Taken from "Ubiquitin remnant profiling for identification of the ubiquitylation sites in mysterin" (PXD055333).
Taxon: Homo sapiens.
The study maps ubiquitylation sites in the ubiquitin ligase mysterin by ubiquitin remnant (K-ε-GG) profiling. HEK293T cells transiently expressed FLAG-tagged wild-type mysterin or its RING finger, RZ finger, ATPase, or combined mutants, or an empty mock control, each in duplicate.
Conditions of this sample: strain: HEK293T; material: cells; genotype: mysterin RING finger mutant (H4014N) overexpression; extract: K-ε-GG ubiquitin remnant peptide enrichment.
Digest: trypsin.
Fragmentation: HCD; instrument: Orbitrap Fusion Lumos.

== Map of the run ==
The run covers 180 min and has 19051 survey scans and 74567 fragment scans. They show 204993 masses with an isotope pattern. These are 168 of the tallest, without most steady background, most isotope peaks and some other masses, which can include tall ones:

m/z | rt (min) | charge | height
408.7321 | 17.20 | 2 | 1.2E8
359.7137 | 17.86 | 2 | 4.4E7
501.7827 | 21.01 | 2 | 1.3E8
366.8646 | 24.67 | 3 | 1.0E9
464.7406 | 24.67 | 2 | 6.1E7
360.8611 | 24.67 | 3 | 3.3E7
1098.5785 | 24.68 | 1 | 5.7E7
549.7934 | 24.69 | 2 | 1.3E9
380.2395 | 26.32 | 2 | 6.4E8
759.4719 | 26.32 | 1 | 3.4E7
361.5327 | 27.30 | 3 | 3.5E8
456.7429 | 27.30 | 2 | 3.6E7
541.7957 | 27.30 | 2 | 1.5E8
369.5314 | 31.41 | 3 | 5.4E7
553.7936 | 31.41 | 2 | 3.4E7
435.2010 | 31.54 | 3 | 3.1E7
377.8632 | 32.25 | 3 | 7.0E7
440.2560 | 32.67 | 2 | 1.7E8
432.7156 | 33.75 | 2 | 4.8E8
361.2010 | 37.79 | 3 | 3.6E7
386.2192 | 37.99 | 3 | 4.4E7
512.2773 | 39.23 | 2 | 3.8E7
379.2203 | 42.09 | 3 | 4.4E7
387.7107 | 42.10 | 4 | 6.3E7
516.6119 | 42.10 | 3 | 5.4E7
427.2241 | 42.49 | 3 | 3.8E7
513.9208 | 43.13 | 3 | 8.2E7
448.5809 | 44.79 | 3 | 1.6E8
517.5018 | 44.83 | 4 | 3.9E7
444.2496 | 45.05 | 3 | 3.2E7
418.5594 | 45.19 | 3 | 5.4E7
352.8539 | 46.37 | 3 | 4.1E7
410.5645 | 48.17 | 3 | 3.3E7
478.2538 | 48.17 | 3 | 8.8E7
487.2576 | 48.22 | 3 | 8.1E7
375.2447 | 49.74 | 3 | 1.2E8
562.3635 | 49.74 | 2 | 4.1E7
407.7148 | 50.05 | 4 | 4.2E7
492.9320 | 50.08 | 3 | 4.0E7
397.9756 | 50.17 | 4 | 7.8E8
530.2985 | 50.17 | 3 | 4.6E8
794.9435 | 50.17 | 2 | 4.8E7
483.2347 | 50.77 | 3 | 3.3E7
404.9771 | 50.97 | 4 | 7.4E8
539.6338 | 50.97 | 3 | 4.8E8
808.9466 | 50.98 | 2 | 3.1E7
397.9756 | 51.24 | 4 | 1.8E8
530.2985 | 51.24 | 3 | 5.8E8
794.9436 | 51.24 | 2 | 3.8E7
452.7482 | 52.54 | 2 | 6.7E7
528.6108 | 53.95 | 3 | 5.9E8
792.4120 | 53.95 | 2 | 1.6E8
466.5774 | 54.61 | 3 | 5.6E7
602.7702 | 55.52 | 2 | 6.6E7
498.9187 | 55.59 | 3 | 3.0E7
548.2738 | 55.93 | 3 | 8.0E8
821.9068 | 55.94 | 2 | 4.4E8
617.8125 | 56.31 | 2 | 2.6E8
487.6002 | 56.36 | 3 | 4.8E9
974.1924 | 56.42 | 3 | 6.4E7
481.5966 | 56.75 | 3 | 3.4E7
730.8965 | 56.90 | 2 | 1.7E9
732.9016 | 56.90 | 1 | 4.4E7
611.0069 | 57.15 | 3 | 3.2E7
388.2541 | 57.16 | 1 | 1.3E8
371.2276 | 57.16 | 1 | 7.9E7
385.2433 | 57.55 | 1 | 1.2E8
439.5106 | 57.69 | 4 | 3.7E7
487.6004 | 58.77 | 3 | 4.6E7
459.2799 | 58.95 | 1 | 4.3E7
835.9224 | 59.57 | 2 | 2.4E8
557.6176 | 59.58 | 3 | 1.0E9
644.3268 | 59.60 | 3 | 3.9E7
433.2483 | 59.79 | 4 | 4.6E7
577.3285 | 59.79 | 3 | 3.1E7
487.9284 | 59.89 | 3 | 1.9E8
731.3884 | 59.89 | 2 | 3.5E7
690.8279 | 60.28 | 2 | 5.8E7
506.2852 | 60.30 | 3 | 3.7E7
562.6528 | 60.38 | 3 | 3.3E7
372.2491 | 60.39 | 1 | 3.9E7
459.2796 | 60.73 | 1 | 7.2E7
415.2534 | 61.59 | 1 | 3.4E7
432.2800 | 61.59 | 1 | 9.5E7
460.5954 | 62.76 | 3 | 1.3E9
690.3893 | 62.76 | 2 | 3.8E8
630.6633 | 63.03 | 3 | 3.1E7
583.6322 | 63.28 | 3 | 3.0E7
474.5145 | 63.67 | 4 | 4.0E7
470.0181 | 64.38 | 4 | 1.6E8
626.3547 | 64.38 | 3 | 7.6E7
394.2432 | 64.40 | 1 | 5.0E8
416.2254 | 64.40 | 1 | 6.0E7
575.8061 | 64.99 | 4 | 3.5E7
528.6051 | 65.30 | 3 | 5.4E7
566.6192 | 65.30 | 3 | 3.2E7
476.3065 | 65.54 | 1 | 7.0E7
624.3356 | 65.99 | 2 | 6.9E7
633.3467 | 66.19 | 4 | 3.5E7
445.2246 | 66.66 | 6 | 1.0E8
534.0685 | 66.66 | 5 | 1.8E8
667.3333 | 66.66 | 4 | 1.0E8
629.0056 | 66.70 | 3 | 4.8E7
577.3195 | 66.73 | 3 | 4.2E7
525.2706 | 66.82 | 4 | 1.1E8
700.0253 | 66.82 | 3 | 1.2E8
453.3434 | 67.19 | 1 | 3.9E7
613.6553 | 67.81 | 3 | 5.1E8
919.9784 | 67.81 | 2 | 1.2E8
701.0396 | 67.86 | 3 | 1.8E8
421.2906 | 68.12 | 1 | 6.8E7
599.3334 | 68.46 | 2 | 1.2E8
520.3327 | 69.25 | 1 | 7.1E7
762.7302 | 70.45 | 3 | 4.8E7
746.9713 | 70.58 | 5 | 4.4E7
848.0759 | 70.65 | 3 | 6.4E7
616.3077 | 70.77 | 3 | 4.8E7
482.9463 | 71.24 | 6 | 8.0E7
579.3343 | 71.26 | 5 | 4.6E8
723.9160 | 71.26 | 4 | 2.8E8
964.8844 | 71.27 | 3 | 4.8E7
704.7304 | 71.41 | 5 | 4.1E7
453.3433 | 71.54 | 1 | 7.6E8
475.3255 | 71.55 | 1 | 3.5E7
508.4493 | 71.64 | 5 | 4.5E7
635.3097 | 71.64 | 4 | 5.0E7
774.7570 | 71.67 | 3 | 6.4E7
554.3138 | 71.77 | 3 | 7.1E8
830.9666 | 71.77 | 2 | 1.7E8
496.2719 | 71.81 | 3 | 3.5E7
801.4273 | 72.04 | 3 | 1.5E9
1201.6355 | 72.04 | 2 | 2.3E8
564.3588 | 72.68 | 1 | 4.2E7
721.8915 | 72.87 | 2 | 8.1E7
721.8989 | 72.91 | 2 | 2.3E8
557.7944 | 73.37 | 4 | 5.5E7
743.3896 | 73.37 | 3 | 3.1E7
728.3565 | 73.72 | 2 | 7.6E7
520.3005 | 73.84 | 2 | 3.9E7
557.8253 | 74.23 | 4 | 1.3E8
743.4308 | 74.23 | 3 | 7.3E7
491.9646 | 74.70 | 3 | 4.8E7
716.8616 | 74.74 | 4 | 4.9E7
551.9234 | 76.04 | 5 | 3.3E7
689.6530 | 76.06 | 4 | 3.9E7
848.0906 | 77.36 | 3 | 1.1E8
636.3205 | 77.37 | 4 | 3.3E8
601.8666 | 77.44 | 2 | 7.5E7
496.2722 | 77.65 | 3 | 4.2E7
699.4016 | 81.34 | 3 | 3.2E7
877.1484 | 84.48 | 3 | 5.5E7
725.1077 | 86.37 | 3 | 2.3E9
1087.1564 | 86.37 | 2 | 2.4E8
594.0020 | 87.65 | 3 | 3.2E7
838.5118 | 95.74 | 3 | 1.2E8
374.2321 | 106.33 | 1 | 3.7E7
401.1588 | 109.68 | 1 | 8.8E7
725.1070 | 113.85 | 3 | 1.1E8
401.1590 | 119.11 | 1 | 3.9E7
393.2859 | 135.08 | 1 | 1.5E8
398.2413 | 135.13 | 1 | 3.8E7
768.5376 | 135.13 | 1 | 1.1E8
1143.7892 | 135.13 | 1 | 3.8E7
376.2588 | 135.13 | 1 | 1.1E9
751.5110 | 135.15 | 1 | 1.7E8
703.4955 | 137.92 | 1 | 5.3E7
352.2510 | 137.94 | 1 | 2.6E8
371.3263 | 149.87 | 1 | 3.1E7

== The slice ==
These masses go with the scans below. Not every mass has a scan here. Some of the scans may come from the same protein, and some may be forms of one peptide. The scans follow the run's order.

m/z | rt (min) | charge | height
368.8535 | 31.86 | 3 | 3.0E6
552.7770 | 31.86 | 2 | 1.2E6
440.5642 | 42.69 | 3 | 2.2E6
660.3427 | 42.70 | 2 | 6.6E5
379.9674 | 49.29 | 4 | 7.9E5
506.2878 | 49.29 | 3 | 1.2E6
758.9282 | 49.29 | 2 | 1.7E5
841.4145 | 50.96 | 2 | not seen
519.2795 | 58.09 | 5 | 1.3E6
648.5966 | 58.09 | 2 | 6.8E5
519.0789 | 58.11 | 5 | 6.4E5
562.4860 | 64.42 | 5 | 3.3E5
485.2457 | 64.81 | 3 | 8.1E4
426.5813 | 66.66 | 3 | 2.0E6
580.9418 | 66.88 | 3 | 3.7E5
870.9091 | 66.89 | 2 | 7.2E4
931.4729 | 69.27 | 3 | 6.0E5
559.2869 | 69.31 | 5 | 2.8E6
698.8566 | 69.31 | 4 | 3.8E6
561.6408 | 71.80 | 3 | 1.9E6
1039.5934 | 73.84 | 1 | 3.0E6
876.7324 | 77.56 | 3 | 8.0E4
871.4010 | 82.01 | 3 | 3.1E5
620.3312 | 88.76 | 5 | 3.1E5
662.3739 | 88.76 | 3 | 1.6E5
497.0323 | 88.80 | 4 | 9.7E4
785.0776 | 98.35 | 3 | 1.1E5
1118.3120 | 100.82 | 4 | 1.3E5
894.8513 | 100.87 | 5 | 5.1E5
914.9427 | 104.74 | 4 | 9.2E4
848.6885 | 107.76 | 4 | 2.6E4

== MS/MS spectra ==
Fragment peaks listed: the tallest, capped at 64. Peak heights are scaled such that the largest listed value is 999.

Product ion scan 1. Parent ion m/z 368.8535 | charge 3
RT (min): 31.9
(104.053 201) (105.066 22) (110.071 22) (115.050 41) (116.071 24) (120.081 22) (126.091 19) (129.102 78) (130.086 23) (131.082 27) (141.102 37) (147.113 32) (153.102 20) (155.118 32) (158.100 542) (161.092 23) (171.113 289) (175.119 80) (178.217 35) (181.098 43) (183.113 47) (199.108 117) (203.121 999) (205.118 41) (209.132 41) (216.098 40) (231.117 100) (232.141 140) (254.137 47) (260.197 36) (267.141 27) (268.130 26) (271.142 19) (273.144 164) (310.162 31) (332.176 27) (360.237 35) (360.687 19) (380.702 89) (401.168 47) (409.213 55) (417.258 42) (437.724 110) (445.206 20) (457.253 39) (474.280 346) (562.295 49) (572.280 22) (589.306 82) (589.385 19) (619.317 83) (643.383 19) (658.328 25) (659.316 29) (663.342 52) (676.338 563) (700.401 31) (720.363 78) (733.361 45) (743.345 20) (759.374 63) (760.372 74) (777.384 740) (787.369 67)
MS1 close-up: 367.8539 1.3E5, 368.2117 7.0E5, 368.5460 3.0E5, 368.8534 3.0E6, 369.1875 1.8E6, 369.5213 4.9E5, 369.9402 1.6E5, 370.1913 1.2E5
Putative peptide: MVPTSDK[GG]GR [0.99]
Peak assignments: [(104.053, "imm(M)"), (171.113, "PT-CO internal"), (175.119, "y1"), (181.098, "PT-H2O internal"), (199.108, "PT internal"), (203.121, "a2"), (231.117, "b2"), (232.141, "y2"), (310.162, "b3-H2O"), (401.168, "PTSD internal"), (437.724, "y7++"), (445.206, "SDK[GG] internal"), (457.253, "y3-NH3"), (474.280, "y3"), (572.280, "y4-NH3"), (589.306, "y4"), (658.328, "y5-H2O"), (659.316, "y5-NH3"), (676.338, "y5"), (759.374, "y6-H2O"), (777.384, "y6")]

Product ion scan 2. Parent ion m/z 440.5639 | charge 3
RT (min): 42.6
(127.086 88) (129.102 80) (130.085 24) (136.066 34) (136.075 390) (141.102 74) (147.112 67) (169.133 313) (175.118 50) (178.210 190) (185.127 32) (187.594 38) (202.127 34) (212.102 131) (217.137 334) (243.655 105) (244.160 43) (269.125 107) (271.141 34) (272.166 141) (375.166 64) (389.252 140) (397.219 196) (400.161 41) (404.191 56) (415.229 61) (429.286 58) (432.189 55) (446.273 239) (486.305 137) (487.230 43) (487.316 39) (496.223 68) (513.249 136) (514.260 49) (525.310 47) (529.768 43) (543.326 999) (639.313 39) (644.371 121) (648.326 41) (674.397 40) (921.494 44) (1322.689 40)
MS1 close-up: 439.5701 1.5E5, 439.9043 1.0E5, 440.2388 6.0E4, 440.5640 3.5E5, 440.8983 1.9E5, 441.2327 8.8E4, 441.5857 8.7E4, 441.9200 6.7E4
Putative peptide: IMGPNYTPGK[GG]K [0.99]
Peak assignments: [(129.102, "y1-H2O"), (130.085, "y1-NH3"), (136.075, "imm(Y)"), (147.112, "y1"), (212.102, "PN internal"), (217.137, "a2"), (269.125, "GPN internal"), (272.166, "y4++"), (375.166, "PNY internal"), (389.252, "y2"), (397.219, "PGK[GG] internal"), (432.189, "GPNY internal"), (446.273, "y3"), (496.223, "b5-NH3"), (513.249, "b5"), (529.768, "y9-NH3++"), (543.326, "y4"), (644.371, "y5")]

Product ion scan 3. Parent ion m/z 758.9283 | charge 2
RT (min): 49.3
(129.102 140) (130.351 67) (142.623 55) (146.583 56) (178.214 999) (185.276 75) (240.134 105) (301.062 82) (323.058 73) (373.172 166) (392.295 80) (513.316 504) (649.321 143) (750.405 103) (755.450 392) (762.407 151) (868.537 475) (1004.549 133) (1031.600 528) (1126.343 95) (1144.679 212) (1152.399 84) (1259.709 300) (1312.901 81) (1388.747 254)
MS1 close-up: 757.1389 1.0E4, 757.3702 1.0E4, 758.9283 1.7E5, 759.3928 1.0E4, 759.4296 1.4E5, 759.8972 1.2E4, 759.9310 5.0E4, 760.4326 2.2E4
Putative peptide: KEDLYLK[GG]PIQR [0.99]
Peak assignments: [(240.134, "b2-H2O"), (373.172, "b3"), (513.316, "y4"), (649.321, "b5"), (750.405, "prec-NH3++"), (755.450, "y5"), (762.407, "b6"), (868.537, "y6"), (1004.549, "b7"), (1031.600, "y7"), (1144.679, "y8"), (1259.709, "y9"), (1388.747, "y10")]

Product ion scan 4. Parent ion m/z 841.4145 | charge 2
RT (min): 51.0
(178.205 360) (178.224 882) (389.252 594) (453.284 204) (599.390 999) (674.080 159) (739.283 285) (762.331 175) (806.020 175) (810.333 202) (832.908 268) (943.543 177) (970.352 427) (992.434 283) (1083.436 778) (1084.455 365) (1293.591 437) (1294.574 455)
Putative peptide: DLEEDHAC[Carbamidomethyl]IPIK[GG]K [0.85]
Peak assignments: [(389.252, "y2"), (453.284, "PIK[GG] internal"), (599.390, "y4"), (739.283, "b6"), (810.333, "b7"), (832.908, "prec-NH3++"), (943.543, "y7"), (970.352, "b8"), (1083.436, "b9"), (1293.591, "b11")]

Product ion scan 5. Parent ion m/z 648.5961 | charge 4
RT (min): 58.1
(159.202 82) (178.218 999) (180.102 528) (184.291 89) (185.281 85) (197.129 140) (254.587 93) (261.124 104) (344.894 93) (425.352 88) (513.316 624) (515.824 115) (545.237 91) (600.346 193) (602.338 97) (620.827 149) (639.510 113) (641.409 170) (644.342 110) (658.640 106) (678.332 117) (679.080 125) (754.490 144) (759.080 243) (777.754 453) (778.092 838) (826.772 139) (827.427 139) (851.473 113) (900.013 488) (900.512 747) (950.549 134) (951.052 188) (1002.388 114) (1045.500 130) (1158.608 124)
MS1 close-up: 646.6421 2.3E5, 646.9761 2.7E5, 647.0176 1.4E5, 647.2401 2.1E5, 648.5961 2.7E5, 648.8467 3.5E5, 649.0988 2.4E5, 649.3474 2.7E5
Putative peptide: IM[Oxidation]GPNYTPGK[GG]KEDLYLKPIQR [0.50]; alternatively IM[Oxidation]GPNYTPGKK[GG]EDLYLKPIQR [0.35]
Same sequence; the site is what is uncertain.
Peak assignments, taking the likeliest candidate: [(197.129, "b2-CH4SO"), (261.124, "b2"), (513.316, "y4"), (515.824, "y8++"), (600.346, "y14+++"), (641.409, "y5"), (644.342, "prec-NH3++++"), (754.490, "y6"), (777.754, "y19+++"), (778.092, "y19+++ iso1"), (826.772, "y20+++"), (851.473, "y13++"), (900.013, "y14++"), (900.512, "y14++ iso1"), (950.549, "y15++"), (951.052, "y15++ iso1")]

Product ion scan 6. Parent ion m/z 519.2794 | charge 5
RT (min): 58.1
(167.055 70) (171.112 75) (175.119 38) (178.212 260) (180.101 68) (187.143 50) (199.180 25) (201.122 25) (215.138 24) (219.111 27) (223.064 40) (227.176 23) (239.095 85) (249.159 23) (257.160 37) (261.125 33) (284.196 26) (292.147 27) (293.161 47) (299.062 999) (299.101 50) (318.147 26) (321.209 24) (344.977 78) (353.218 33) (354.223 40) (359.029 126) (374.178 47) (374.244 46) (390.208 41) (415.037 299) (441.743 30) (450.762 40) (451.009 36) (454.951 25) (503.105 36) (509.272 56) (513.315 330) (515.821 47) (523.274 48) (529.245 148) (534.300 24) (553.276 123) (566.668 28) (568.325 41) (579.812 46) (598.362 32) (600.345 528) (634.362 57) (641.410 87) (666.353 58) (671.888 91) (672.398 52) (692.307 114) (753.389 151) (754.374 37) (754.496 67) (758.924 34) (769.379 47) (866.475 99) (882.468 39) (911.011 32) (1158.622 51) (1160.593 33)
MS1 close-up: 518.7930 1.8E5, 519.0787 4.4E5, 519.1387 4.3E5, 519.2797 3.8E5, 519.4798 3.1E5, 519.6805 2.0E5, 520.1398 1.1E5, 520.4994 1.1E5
Putative peptide: IM[Oxidation]GPNYTPGKK[GG]EDLYLKPIQR as its M+1 isotope [0.85]; alternatively IM[Oxidation]GPNYTPGK[GG]KEDLYLKPIQR as its M+1 isotope [0.10]
Same sequence; the site is what is uncertain.
Peak assignments, taking the likeliest candidate: [(175.119, "y1"), (257.160, "y4++"), (261.125, "b2"), (318.147, "b3"), (321.209, "y5++"), (450.762, "y7-NH3++"), (513.315, "y4"), (515.821, "y8++"), (529.245, "b5"), (600.345, "y14+++"), (641.410, "y5"), (692.307, "b6"), (754.496, "y6"), (758.924, "y11++"), (769.379, "PGKK[GG]ED internal")]

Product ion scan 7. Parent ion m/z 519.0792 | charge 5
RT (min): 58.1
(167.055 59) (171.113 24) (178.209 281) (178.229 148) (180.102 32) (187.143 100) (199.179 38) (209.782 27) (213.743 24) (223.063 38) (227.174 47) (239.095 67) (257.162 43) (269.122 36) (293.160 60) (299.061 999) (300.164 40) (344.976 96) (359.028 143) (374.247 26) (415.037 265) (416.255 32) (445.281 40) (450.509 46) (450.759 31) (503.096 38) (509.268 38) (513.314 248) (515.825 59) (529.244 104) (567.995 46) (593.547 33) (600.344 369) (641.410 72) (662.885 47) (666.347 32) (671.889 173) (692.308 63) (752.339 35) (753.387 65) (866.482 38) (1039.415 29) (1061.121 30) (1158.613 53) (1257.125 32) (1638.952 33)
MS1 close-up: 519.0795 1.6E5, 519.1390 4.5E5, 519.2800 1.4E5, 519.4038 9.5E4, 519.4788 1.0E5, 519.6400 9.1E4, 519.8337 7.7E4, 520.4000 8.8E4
Putative peptide: IM[Oxidation]GPNYTPGK[GG]KEDLYLKPIQR [0.45]; alternatively IM[Oxidation]GPNYTPGKK[GG]EDLYLKPIQR [0.40]
Same sequence; the site is what is uncertain.
Peak assignments, taking the likeliest candidate: [(257.162, "y4++"), (513.314, "y4"), (515.825, "y8++"), (529.244, "b5"), (567.995, "y13+++"), (600.344, "y14+++"), (641.410, "y5"), (692.308, "b6")]

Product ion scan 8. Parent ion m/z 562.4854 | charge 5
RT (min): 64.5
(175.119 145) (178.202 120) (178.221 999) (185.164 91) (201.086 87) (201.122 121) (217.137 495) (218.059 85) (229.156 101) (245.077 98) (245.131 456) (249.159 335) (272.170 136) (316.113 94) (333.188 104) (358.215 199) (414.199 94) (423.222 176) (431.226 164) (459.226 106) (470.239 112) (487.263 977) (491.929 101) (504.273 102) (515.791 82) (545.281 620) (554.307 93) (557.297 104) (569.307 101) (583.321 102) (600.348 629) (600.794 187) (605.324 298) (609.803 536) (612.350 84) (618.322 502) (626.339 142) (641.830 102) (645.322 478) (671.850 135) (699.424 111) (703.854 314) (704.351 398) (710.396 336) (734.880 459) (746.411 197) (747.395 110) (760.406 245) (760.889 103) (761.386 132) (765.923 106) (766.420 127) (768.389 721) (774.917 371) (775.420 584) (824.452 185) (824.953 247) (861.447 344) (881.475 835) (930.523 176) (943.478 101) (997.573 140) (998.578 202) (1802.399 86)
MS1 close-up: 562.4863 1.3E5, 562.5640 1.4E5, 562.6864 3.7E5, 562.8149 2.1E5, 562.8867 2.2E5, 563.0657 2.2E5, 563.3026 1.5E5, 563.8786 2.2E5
Putative peptide: LYM[Oxidation]K[GG]ARPFPDGLAEDIDKGEVSAR [0.90]
Peak assignments: [(175.119, "y1"), (249.159, "a2"), (316.113, "AED internal"), (333.188, "y3"), (431.226, "y8++"), (545.281, "y10++"), (600.794, "y11-H2O++"), (609.803, "y11++"), (618.322, "y6"), (645.322, "y12++"), (703.854, "b11++"), (704.351, "b11++ iso1"), (746.411, "y7"), (861.447, "y8")]

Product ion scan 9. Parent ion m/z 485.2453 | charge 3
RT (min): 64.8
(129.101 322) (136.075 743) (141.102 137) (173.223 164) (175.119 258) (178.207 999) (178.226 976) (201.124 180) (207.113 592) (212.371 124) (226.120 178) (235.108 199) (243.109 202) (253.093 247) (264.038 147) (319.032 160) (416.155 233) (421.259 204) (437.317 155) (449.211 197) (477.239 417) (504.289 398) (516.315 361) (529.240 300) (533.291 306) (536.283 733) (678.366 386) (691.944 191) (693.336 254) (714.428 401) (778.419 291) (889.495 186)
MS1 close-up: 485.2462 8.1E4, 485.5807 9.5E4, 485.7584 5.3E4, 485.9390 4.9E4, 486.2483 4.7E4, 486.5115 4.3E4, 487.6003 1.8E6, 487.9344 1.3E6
Putative peptide: HDYIFK[GG]DVFR [0.99]
Peak assignments: [(136.075, "imm(Y)"), (175.119, "y1"), (253.093, "b2"), (416.155, "b3"), (421.259, "y3"), (529.240, "b4"), (536.283, "y4"), (778.419, "y5")]

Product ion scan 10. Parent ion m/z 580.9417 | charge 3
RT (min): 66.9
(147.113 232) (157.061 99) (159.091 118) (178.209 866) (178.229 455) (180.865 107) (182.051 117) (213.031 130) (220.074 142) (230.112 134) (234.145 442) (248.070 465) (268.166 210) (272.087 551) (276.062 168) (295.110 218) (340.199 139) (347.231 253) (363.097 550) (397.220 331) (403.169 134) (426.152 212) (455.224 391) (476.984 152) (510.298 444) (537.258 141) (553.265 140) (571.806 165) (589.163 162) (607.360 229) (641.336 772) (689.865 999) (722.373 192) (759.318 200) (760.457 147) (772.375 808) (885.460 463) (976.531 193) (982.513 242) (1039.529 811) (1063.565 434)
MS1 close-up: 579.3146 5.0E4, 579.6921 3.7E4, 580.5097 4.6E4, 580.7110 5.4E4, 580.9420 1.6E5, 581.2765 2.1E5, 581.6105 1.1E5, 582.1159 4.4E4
Putative peptide: SC[Carbamidomethyl]DPK[GG]GPLMMYISK [0.99]
Peak assignments: [(147.113, "y1"), (220.074, "a2"), (234.145, "y2"), (248.070, "b2"), (268.166, "GPL internal"), (295.110, "MY internal"), (340.199, "PK[GG] internal"), (347.231, "y3"), (363.097, "b3"), (397.220, "PK[GG]G internal"), (426.152, "MMY internal"), (455.224, "DPK[GG] internal"), (510.298, "y4"), (607.360, "PK[GG]GPL internal"), (641.336, "y5"), (689.865, "y11++"), (759.318, "b6"), (772.375, "y6"), (885.460, "y7"), (982.513, "y8"), (1039.529, "y9")]

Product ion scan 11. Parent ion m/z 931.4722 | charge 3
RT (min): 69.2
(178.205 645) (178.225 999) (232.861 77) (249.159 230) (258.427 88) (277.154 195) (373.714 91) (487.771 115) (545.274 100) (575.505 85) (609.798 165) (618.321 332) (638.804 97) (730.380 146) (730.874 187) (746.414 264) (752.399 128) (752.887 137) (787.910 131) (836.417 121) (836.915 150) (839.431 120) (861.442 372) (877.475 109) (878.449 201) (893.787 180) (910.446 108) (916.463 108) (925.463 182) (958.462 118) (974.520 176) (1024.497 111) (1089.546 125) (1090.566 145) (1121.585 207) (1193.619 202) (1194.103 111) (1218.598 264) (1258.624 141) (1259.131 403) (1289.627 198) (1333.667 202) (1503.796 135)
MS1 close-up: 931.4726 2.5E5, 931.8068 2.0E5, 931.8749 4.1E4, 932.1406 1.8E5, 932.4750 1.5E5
Compared with scan 8, this peptide measures about 16.00 Da lighter. Recurring here: that scan's y6, y7, y8, y10++ and y11++.
Putative peptide: LYMK[GG]ARPFPDGLAEDIDKGEVSAR [0.90]
Peak assignments: [(249.159, "a2"), (277.154, "b2"), (373.714, "y7++"), (487.771, "b7++"), (545.274, "y10++"), (609.798, "y11++"), (618.321, "y6"), (730.380, "y14++"), (746.414, "y7"), (752.399, "b12++"), (787.910, "b13++"), (836.417, "y16++"), (836.915, "y16++ iso1"), (861.442, "y8"), (877.475, "b6"), (925.463, "prec-H2O+++"), (958.462, "y18++"), (974.520, "b7"), (1089.546, "y10"), (1121.585, "b8"), (1218.598, "y11"), (1258.624, "y22++"), (1259.131, "y22++ iso1"), (1289.627, "y12"), (1333.667, "b10"), (1503.796, "b12")]

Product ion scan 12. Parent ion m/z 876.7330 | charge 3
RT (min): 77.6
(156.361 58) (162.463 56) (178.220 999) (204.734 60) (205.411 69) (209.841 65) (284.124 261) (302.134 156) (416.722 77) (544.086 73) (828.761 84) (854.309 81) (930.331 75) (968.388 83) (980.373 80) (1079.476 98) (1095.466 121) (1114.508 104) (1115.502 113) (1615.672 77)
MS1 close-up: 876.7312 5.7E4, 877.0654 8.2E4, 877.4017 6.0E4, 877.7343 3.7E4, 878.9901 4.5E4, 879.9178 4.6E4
Putative peptide: DSVVAGFQWATK[GG]EGALC[Carbamidomethyl]EENM[Oxidation]R [0.60]
Peak assignments: [(284.124, "b3-H2O"), (302.134, "b3"), (854.309, "y6"), (1095.466, "y9"), (1114.508, "y18++")]

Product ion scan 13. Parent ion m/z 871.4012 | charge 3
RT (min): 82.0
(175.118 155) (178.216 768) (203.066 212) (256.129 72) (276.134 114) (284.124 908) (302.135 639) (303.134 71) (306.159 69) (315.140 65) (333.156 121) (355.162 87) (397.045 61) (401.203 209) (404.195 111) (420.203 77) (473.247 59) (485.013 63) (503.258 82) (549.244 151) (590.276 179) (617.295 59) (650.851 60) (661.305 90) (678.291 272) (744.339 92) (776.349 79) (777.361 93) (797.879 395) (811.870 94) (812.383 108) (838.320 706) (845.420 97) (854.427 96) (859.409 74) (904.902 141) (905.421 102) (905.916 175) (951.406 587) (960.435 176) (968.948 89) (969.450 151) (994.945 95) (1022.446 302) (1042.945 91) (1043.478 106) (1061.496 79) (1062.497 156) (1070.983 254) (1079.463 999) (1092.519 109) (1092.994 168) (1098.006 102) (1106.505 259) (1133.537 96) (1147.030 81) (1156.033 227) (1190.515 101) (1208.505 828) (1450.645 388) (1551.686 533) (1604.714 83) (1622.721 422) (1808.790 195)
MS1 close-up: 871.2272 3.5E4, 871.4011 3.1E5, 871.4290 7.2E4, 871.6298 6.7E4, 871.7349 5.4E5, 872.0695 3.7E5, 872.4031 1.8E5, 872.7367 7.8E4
Putative peptide: DSVVAGFQWATK[GG]EGALC[Carbamidomethyl]EENMR [0.99]
Peak assignments: [(175.118, "y1"), (203.066, "b2"), (276.134, "FQ internal"), (284.124, "b3-H2O"), (302.135, "b3"), (306.159, "y2"), (333.156, "GFQ internal"), (401.203, "b4"), (404.195, "AGFQ internal"), (420.203, "y3"), (549.244, "y4"), (678.291, "y5"), (776.349, "y12++"), (811.870, "y13++"), (838.320, "y6"), (904.902, "y14++"), (951.406, "y7"), (960.435, "y15-NH3++"), (968.948, "y15++"), (969.450, "y15++ iso1"), (1022.446, "y8"), (1061.496, "b10"), (1070.983, "y17++"), (1079.463, "y9"), (1106.505, "y18++"), (1147.030, "y19-H2O++"), (1156.033, "y19++"), (1208.505, "y10"), (1450.645, "y11"), (1551.686, "y12"), (1604.714, "y13-H2O"), (1622.721, "y13"), (1808.790, "y14")]

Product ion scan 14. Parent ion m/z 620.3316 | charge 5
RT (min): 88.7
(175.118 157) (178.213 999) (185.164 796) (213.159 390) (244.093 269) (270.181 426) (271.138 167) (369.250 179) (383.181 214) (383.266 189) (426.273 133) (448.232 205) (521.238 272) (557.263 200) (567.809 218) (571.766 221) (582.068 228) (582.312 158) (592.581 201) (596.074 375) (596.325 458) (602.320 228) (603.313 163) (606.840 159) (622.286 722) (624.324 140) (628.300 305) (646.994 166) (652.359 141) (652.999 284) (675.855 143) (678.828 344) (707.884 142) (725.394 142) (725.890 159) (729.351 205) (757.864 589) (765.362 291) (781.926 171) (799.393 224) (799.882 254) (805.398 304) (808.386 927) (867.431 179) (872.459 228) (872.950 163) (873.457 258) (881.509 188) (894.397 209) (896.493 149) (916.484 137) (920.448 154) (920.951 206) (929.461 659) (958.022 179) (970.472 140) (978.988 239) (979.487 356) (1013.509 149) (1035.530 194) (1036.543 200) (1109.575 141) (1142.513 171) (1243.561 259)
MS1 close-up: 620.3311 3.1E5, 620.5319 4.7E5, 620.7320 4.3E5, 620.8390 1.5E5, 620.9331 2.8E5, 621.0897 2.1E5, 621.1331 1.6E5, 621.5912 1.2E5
Putative peptide: IVGLVGVDQFLVK[GG]TGTITTFEHAHNMR [0.99]
Peak assignments: [(175.118, "y1"), (185.164, "a2"), (213.159, "b2"), (244.093, "DQ internal"), (270.181, "b3"), (369.250, "VGLV internal"), (383.181, "y6++"), (383.266, "b4"), (521.238, "y8++"), (557.263, "y4"), (571.766, "y9++"), (622.286, "y10++"), (628.300, "y5"), (652.999, "y16+++"), (678.828, "y11++"), (729.351, "y12++"), (757.864, "y13++"), (765.362, "y6"), (799.882, "y14-NH3++"), (808.386, "y14++"), (881.509, "b9"), (894.397, "y7"), (920.448, "y15-H2O++"), (920.951, "y15-NH3++"), (929.461, "y15++"), (970.472, "y16-NH3++"), (978.988, "y16++"), (979.487, "y16++ iso1"), (1035.530, "y17++"), (1142.513, "y9"), (1243.561, "y10")]

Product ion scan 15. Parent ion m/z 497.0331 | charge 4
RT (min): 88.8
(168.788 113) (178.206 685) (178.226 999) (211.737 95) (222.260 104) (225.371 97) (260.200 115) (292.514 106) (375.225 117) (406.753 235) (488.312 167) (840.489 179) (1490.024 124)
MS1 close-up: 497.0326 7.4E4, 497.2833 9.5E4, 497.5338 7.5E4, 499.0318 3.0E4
Putative peptide: KGLK[GG]EGIPALDNFLDKL [0.50]; alternatively K[GG]GLKEGIPALDNFLDKL [0.40]
Same sequence; the site is what is uncertain.
Peak assignments, taking the likeliest candidate: [(260.200, "y2"), (375.225, "y3"), (488.312, "y4"), (840.489, "b7")]

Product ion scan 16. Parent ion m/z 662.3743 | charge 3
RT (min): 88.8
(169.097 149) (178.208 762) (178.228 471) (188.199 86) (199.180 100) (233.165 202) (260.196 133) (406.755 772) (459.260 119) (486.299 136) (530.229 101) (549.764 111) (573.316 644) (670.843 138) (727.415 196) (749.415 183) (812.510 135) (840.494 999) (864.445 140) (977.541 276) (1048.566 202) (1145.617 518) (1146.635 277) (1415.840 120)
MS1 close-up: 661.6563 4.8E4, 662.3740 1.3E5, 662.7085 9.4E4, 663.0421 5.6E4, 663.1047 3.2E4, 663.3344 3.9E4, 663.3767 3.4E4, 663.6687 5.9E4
Putative peptide: K[GG]GLKEGIPALDNFLDKL [0.50]; alternatively KGLK[GG]EGIPALDNFLDKL [0.35]
Same sequence; the site is what is uncertain.
Peak assignments, taking the likeliest candidate: [(169.097, "PA internal"), (260.196, "y2"), (573.316, "y10++"), (727.415, "b6"), (749.415, "y6"), (840.494, "b7"), (864.445, "y7"), (977.541, "y8"), (1048.566, "y9"), (1145.617, "y10")]

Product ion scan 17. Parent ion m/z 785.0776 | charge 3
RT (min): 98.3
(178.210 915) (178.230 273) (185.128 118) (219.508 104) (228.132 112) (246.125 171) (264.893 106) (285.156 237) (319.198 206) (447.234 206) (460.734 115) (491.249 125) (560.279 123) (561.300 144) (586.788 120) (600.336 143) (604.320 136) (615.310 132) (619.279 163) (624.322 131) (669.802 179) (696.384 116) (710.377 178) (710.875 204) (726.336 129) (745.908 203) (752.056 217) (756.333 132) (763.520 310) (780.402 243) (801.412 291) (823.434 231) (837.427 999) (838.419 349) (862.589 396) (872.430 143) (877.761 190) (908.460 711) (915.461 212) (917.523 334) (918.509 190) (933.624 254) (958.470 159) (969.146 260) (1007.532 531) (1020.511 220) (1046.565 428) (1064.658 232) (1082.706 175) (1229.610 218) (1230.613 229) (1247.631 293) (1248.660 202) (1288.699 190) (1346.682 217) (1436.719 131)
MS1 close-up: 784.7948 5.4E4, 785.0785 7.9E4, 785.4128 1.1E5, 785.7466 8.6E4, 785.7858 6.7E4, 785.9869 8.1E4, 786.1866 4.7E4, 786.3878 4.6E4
Putative peptide: GVQYLNEIKDSVVAGFQWATK [0.90]
Peak assignments: [(228.132, "VAG internal"), (285.156, "b3"), (319.198, "y3"), (561.300, "b5"), (615.310, "b11-H2O++"), (624.322, "b11++"), (710.377, "y13-NH3++"), (710.875, "y13-NH3++ iso1"), (780.402, "y6"), (837.427, "y7"), (908.460, "y8"), (1007.532, "y9"), (1229.610, "b11-H2O"), (1230.613, "b11-NH3"), (1247.631, "b11"), (1346.682, "b12")]
Probable second peptide in the scan: KVDSAVFC[Carbamidomethyl]LC[Carbamidomethyl]LDDFPIKDLVHLSHNMLHGDGTNR, 5+, precursor 785.59. Ions: y4 447.234, b6 600.336, y6 619.279, y7 756.333

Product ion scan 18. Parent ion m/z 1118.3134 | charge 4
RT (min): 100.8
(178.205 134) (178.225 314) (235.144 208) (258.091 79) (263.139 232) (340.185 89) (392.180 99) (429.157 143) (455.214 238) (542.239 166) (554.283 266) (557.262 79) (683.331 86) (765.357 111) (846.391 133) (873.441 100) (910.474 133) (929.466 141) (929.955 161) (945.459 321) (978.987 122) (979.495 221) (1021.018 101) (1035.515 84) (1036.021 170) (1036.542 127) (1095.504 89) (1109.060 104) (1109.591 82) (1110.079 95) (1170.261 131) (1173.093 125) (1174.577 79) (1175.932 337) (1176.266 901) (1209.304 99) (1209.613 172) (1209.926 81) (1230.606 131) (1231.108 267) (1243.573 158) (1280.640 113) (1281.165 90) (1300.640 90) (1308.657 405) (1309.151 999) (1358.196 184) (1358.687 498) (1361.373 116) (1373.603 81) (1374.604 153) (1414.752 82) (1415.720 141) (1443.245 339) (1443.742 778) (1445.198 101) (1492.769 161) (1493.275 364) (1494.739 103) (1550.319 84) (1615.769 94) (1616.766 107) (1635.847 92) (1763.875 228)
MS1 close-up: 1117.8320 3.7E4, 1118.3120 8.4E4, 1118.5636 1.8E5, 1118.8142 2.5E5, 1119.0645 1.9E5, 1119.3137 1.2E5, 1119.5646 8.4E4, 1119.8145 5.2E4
Compared with scan 14, the neutral mass is about 1372.60 Da heavier. The peaks in common include that scan's y4, y6, y10, y15++, y16++ and y17++.
Putative peptide: YVEPIEDVPC[Carbamidomethyl]GNIVGLVGVDQFLVK[GG]TGTITTFEHAHNMR [0.99]
Peak assignments: [(235.144, "a2"), (263.139, "b2"), (340.185, "EPI internal"), (392.180, "b3"), (429.157, "PC[Carbamidomethyl]GN internal"), (455.214, "PIED internal"), (542.239, "PC[Carbamidomethyl]GNI internal"), (554.283, "PIEDV internal"), (557.262, "y4"), (765.357, "y6"), (846.391, "b7"), (929.466, "y15++"), (945.459, "b8"), (978.987, "y16++"), (979.495, "y16++ iso1"), (1035.515, "y17++"), (1036.021, "y17++ iso1"), (1109.060, "y18++"), (1173.093, "y19++"), (1175.932, "y31+++"), (1176.266, "y31+++ iso1"), (1230.606, "y20++"), (1231.108, "y20++ iso1"), (1243.573, "y10"), (1308.657, "y22++"), (1309.151, "y22++ iso1"), (1358.196, "y23++"), (1358.687, "y23++ iso1"), (1373.603, "b12"), (1414.752, "y24++"), (1443.245, "y25++"), (1443.742, "y25++ iso1"), (1492.769, "y26++"), (1493.275, "y26++ iso1"), (1615.769, "y14"), (1616.766, "y14 iso1")]

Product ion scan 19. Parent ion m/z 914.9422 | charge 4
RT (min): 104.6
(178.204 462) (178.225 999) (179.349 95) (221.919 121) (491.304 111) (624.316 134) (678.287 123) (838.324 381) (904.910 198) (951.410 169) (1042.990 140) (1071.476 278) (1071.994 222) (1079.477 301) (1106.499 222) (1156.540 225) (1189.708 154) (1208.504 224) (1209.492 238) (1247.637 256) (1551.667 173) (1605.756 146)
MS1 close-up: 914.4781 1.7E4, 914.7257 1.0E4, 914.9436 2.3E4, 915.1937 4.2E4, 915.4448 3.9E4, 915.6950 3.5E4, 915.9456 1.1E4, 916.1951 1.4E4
Against scan 13, this peptide measures about 1044.56 Da heavier. Shared peaks include scan 13's y5, y6, y7, y9, y10, y12, y14++ and y18++. Moved by the same mass: that scan's b2 to 1247.637 (b11 here).
Putative peptide: GVQYLNEIKDSVVAGFQWATK[GG]EGALC[Carbamidomethyl]EENMR [0.90]
Peak assignments: [(624.316, "b11++"), (678.287, "y5"), (838.324, "y6"), (904.910, "y14++"), (951.410, "y7"), (1079.477, "y9"), (1106.499, "y18++"), (1208.504, "y10"), (1247.637, "b11"), (1551.667, "y12")]

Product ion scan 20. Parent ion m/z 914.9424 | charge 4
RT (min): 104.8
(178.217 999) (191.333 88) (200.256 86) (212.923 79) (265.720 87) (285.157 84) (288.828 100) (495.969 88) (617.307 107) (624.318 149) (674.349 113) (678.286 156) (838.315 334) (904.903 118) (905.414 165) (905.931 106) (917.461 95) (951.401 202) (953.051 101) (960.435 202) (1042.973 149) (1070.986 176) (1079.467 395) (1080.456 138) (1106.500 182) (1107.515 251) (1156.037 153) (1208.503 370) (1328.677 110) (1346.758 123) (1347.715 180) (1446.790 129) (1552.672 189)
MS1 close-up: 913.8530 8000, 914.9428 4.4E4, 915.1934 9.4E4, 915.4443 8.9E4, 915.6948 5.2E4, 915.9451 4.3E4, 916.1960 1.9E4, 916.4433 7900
Same precursor as scan 19 and at about the same time. Shared peaks include scan 19's b11++, y5, y6, y7, y9, y10, y14++ and y18++.
Putative peptide: GVQYLNEIKDSVVAGFQWATK[GG]EGALC[Carbamidomethyl]EENMR [0.90]
Peak assignments: [(285.157, "b3"), (624.318, "b11++"), (678.286, "y5"), (838.315, "y6"), (904.903, "y14++"), (917.461, "b8"), (951.401, "y7"), (960.435, "y15-NH3++"), (1070.986, "y17++"), (1079.467, "y9"), (1106.500, "y18++"), (1156.037, "y19++"), (1208.503, "y10"), (1328.677, "b12-H2O")]

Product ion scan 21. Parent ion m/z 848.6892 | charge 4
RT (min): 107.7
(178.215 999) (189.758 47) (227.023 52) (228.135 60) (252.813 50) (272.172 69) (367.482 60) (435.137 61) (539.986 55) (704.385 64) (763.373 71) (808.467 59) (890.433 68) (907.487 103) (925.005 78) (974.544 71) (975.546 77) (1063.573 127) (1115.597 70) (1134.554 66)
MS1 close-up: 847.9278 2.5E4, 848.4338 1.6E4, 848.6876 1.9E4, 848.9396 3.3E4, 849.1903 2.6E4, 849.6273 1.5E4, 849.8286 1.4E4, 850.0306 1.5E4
Putative peptide: KIWC[Carbamidomethyl]FGPDGTGPNILTDITK[GG]GVQYLNEIK [0.40]; alternatively K[GG]IWC[Carbamidomethyl]FGPDGTGPNILTDITKGVQYLNEIK [0.15]
Same sequence; the site is what is uncertain.
Peak assignments, taking the likeliest candidate: [(763.373, "b14-H2O++"), (907.487, "y7"), (925.005, "y15++"), (1063.573, "y9"), (1115.597, "y19++")]

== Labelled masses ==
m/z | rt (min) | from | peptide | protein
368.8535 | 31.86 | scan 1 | MVPTSDK[GG]GR | EEF2
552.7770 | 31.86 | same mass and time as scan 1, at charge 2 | MVPTSDK[GG]GR | EEF2
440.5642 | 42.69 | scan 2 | IMGPNYTPGK[GG]K | EEF2
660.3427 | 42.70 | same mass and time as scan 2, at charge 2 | IMGPNYTPGK[GG]K | EEF2
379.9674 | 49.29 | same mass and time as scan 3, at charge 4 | KEDLYLK[GG]PIQR | EEF2
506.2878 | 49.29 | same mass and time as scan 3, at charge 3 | KEDLYLK[GG]PIQR | EEF2
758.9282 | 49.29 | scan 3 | KEDLYLK[GG]PIQR | EEF2
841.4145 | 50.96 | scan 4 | DLEEDHAC[Carbamidomethyl]IPIK[GG]K | EEF2
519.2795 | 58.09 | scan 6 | IM[Oxidation]GPNYTPGKK[GG]EDLYLKPIQR as its M+1 isotope (site uncertain) | EEF2
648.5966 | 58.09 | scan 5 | IM[Oxidation]GPNYTPGK[GG]KEDLYLKPIQR (site uncertain) | EEF2
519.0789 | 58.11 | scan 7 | IM[Oxidation]GPNYTPGK[GG]KEDLYLKPIQR (site uncertain) | EEF2
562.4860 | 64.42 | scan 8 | LYM[Oxidation]K[GG]ARPFPDGLAEDIDKGEVSAR | EEF2
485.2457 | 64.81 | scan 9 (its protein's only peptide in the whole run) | HDYIFK[GG]DVFR | WDFY3 (rests on one peptide)
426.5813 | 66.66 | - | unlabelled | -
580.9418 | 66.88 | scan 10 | SC[Carbamidomethyl]DPK[GG]GPLMMYISK | EEF2
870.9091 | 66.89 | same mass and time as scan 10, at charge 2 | SC[Carbamidomethyl]DPK[GG]GPLMMYISK | EEF2
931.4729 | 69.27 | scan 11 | LYMK[GG]ARPFPDGLAEDIDKGEVSAR | EEF2
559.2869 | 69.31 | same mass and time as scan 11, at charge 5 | LYMK[GG]ARPFPDGLAEDIDKGEVSAR | EEF2
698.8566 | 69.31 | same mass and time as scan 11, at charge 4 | LYMK[GG]ARPFPDGLAEDIDKGEVSAR | EEF2
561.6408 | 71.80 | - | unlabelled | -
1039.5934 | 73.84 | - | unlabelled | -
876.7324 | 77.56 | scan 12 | DSVVAGFQWATK[GG]EGALC[Carbamidomethyl]EENM[Oxidation]R (uncertain) | EEF2, if the peptide is right
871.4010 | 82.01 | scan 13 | DSVVAGFQWATK[GG]EGALC[Carbamidomethyl]EENMR | EEF2
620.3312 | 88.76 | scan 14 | IVGLVGVDQFLVK[GG]TGTITTFEHAHNMR | EEF2
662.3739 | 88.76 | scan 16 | K[GG]GLKEGIPALDNFLDKL (site uncertain) | EEF2
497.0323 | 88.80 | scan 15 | KGLK[GG]EGIPALDNFLDKL (site uncertain) | EEF2
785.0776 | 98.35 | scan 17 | GVQYLNEIKDSVVAGFQWATK | EEF2
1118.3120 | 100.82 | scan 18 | YVEPIEDVPC[Carbamidomethyl]GNIVGLVGVDQFLVK[GG]TGTITTFEHAHNMR | EEF2
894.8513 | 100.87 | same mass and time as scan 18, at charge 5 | YVEPIEDVPC[Carbamidomethyl]GNIVGLVGVDQFLVK[GG]TGTITTFEHAHNMR | EEF2
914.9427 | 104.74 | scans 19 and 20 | GVQYLNEIKDSVVAGFQWATK[GG]EGALC[Carbamidomethyl]EENMR | EEF2
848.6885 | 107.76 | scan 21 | KIWC[Carbamidomethyl]FGPDGTGPNILTDITK[GG]GVQYLNEIK (only a guess) | EEF2, if the peptide is right

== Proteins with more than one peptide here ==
- Scans 1, 2, 3, 4, 5, 6, 7, 8, 10, 11, 13, 14, 15, 16, 17, 18, 19 and 20: 13 peptides of Elongation factor 2 (EEF2, P13639). These scans cover residues 387-409, 429-449, 457-495, 560-572, 602-625, 668-698 and 842-858 of its 858 residues. Scans 12 and 21 may belong here too.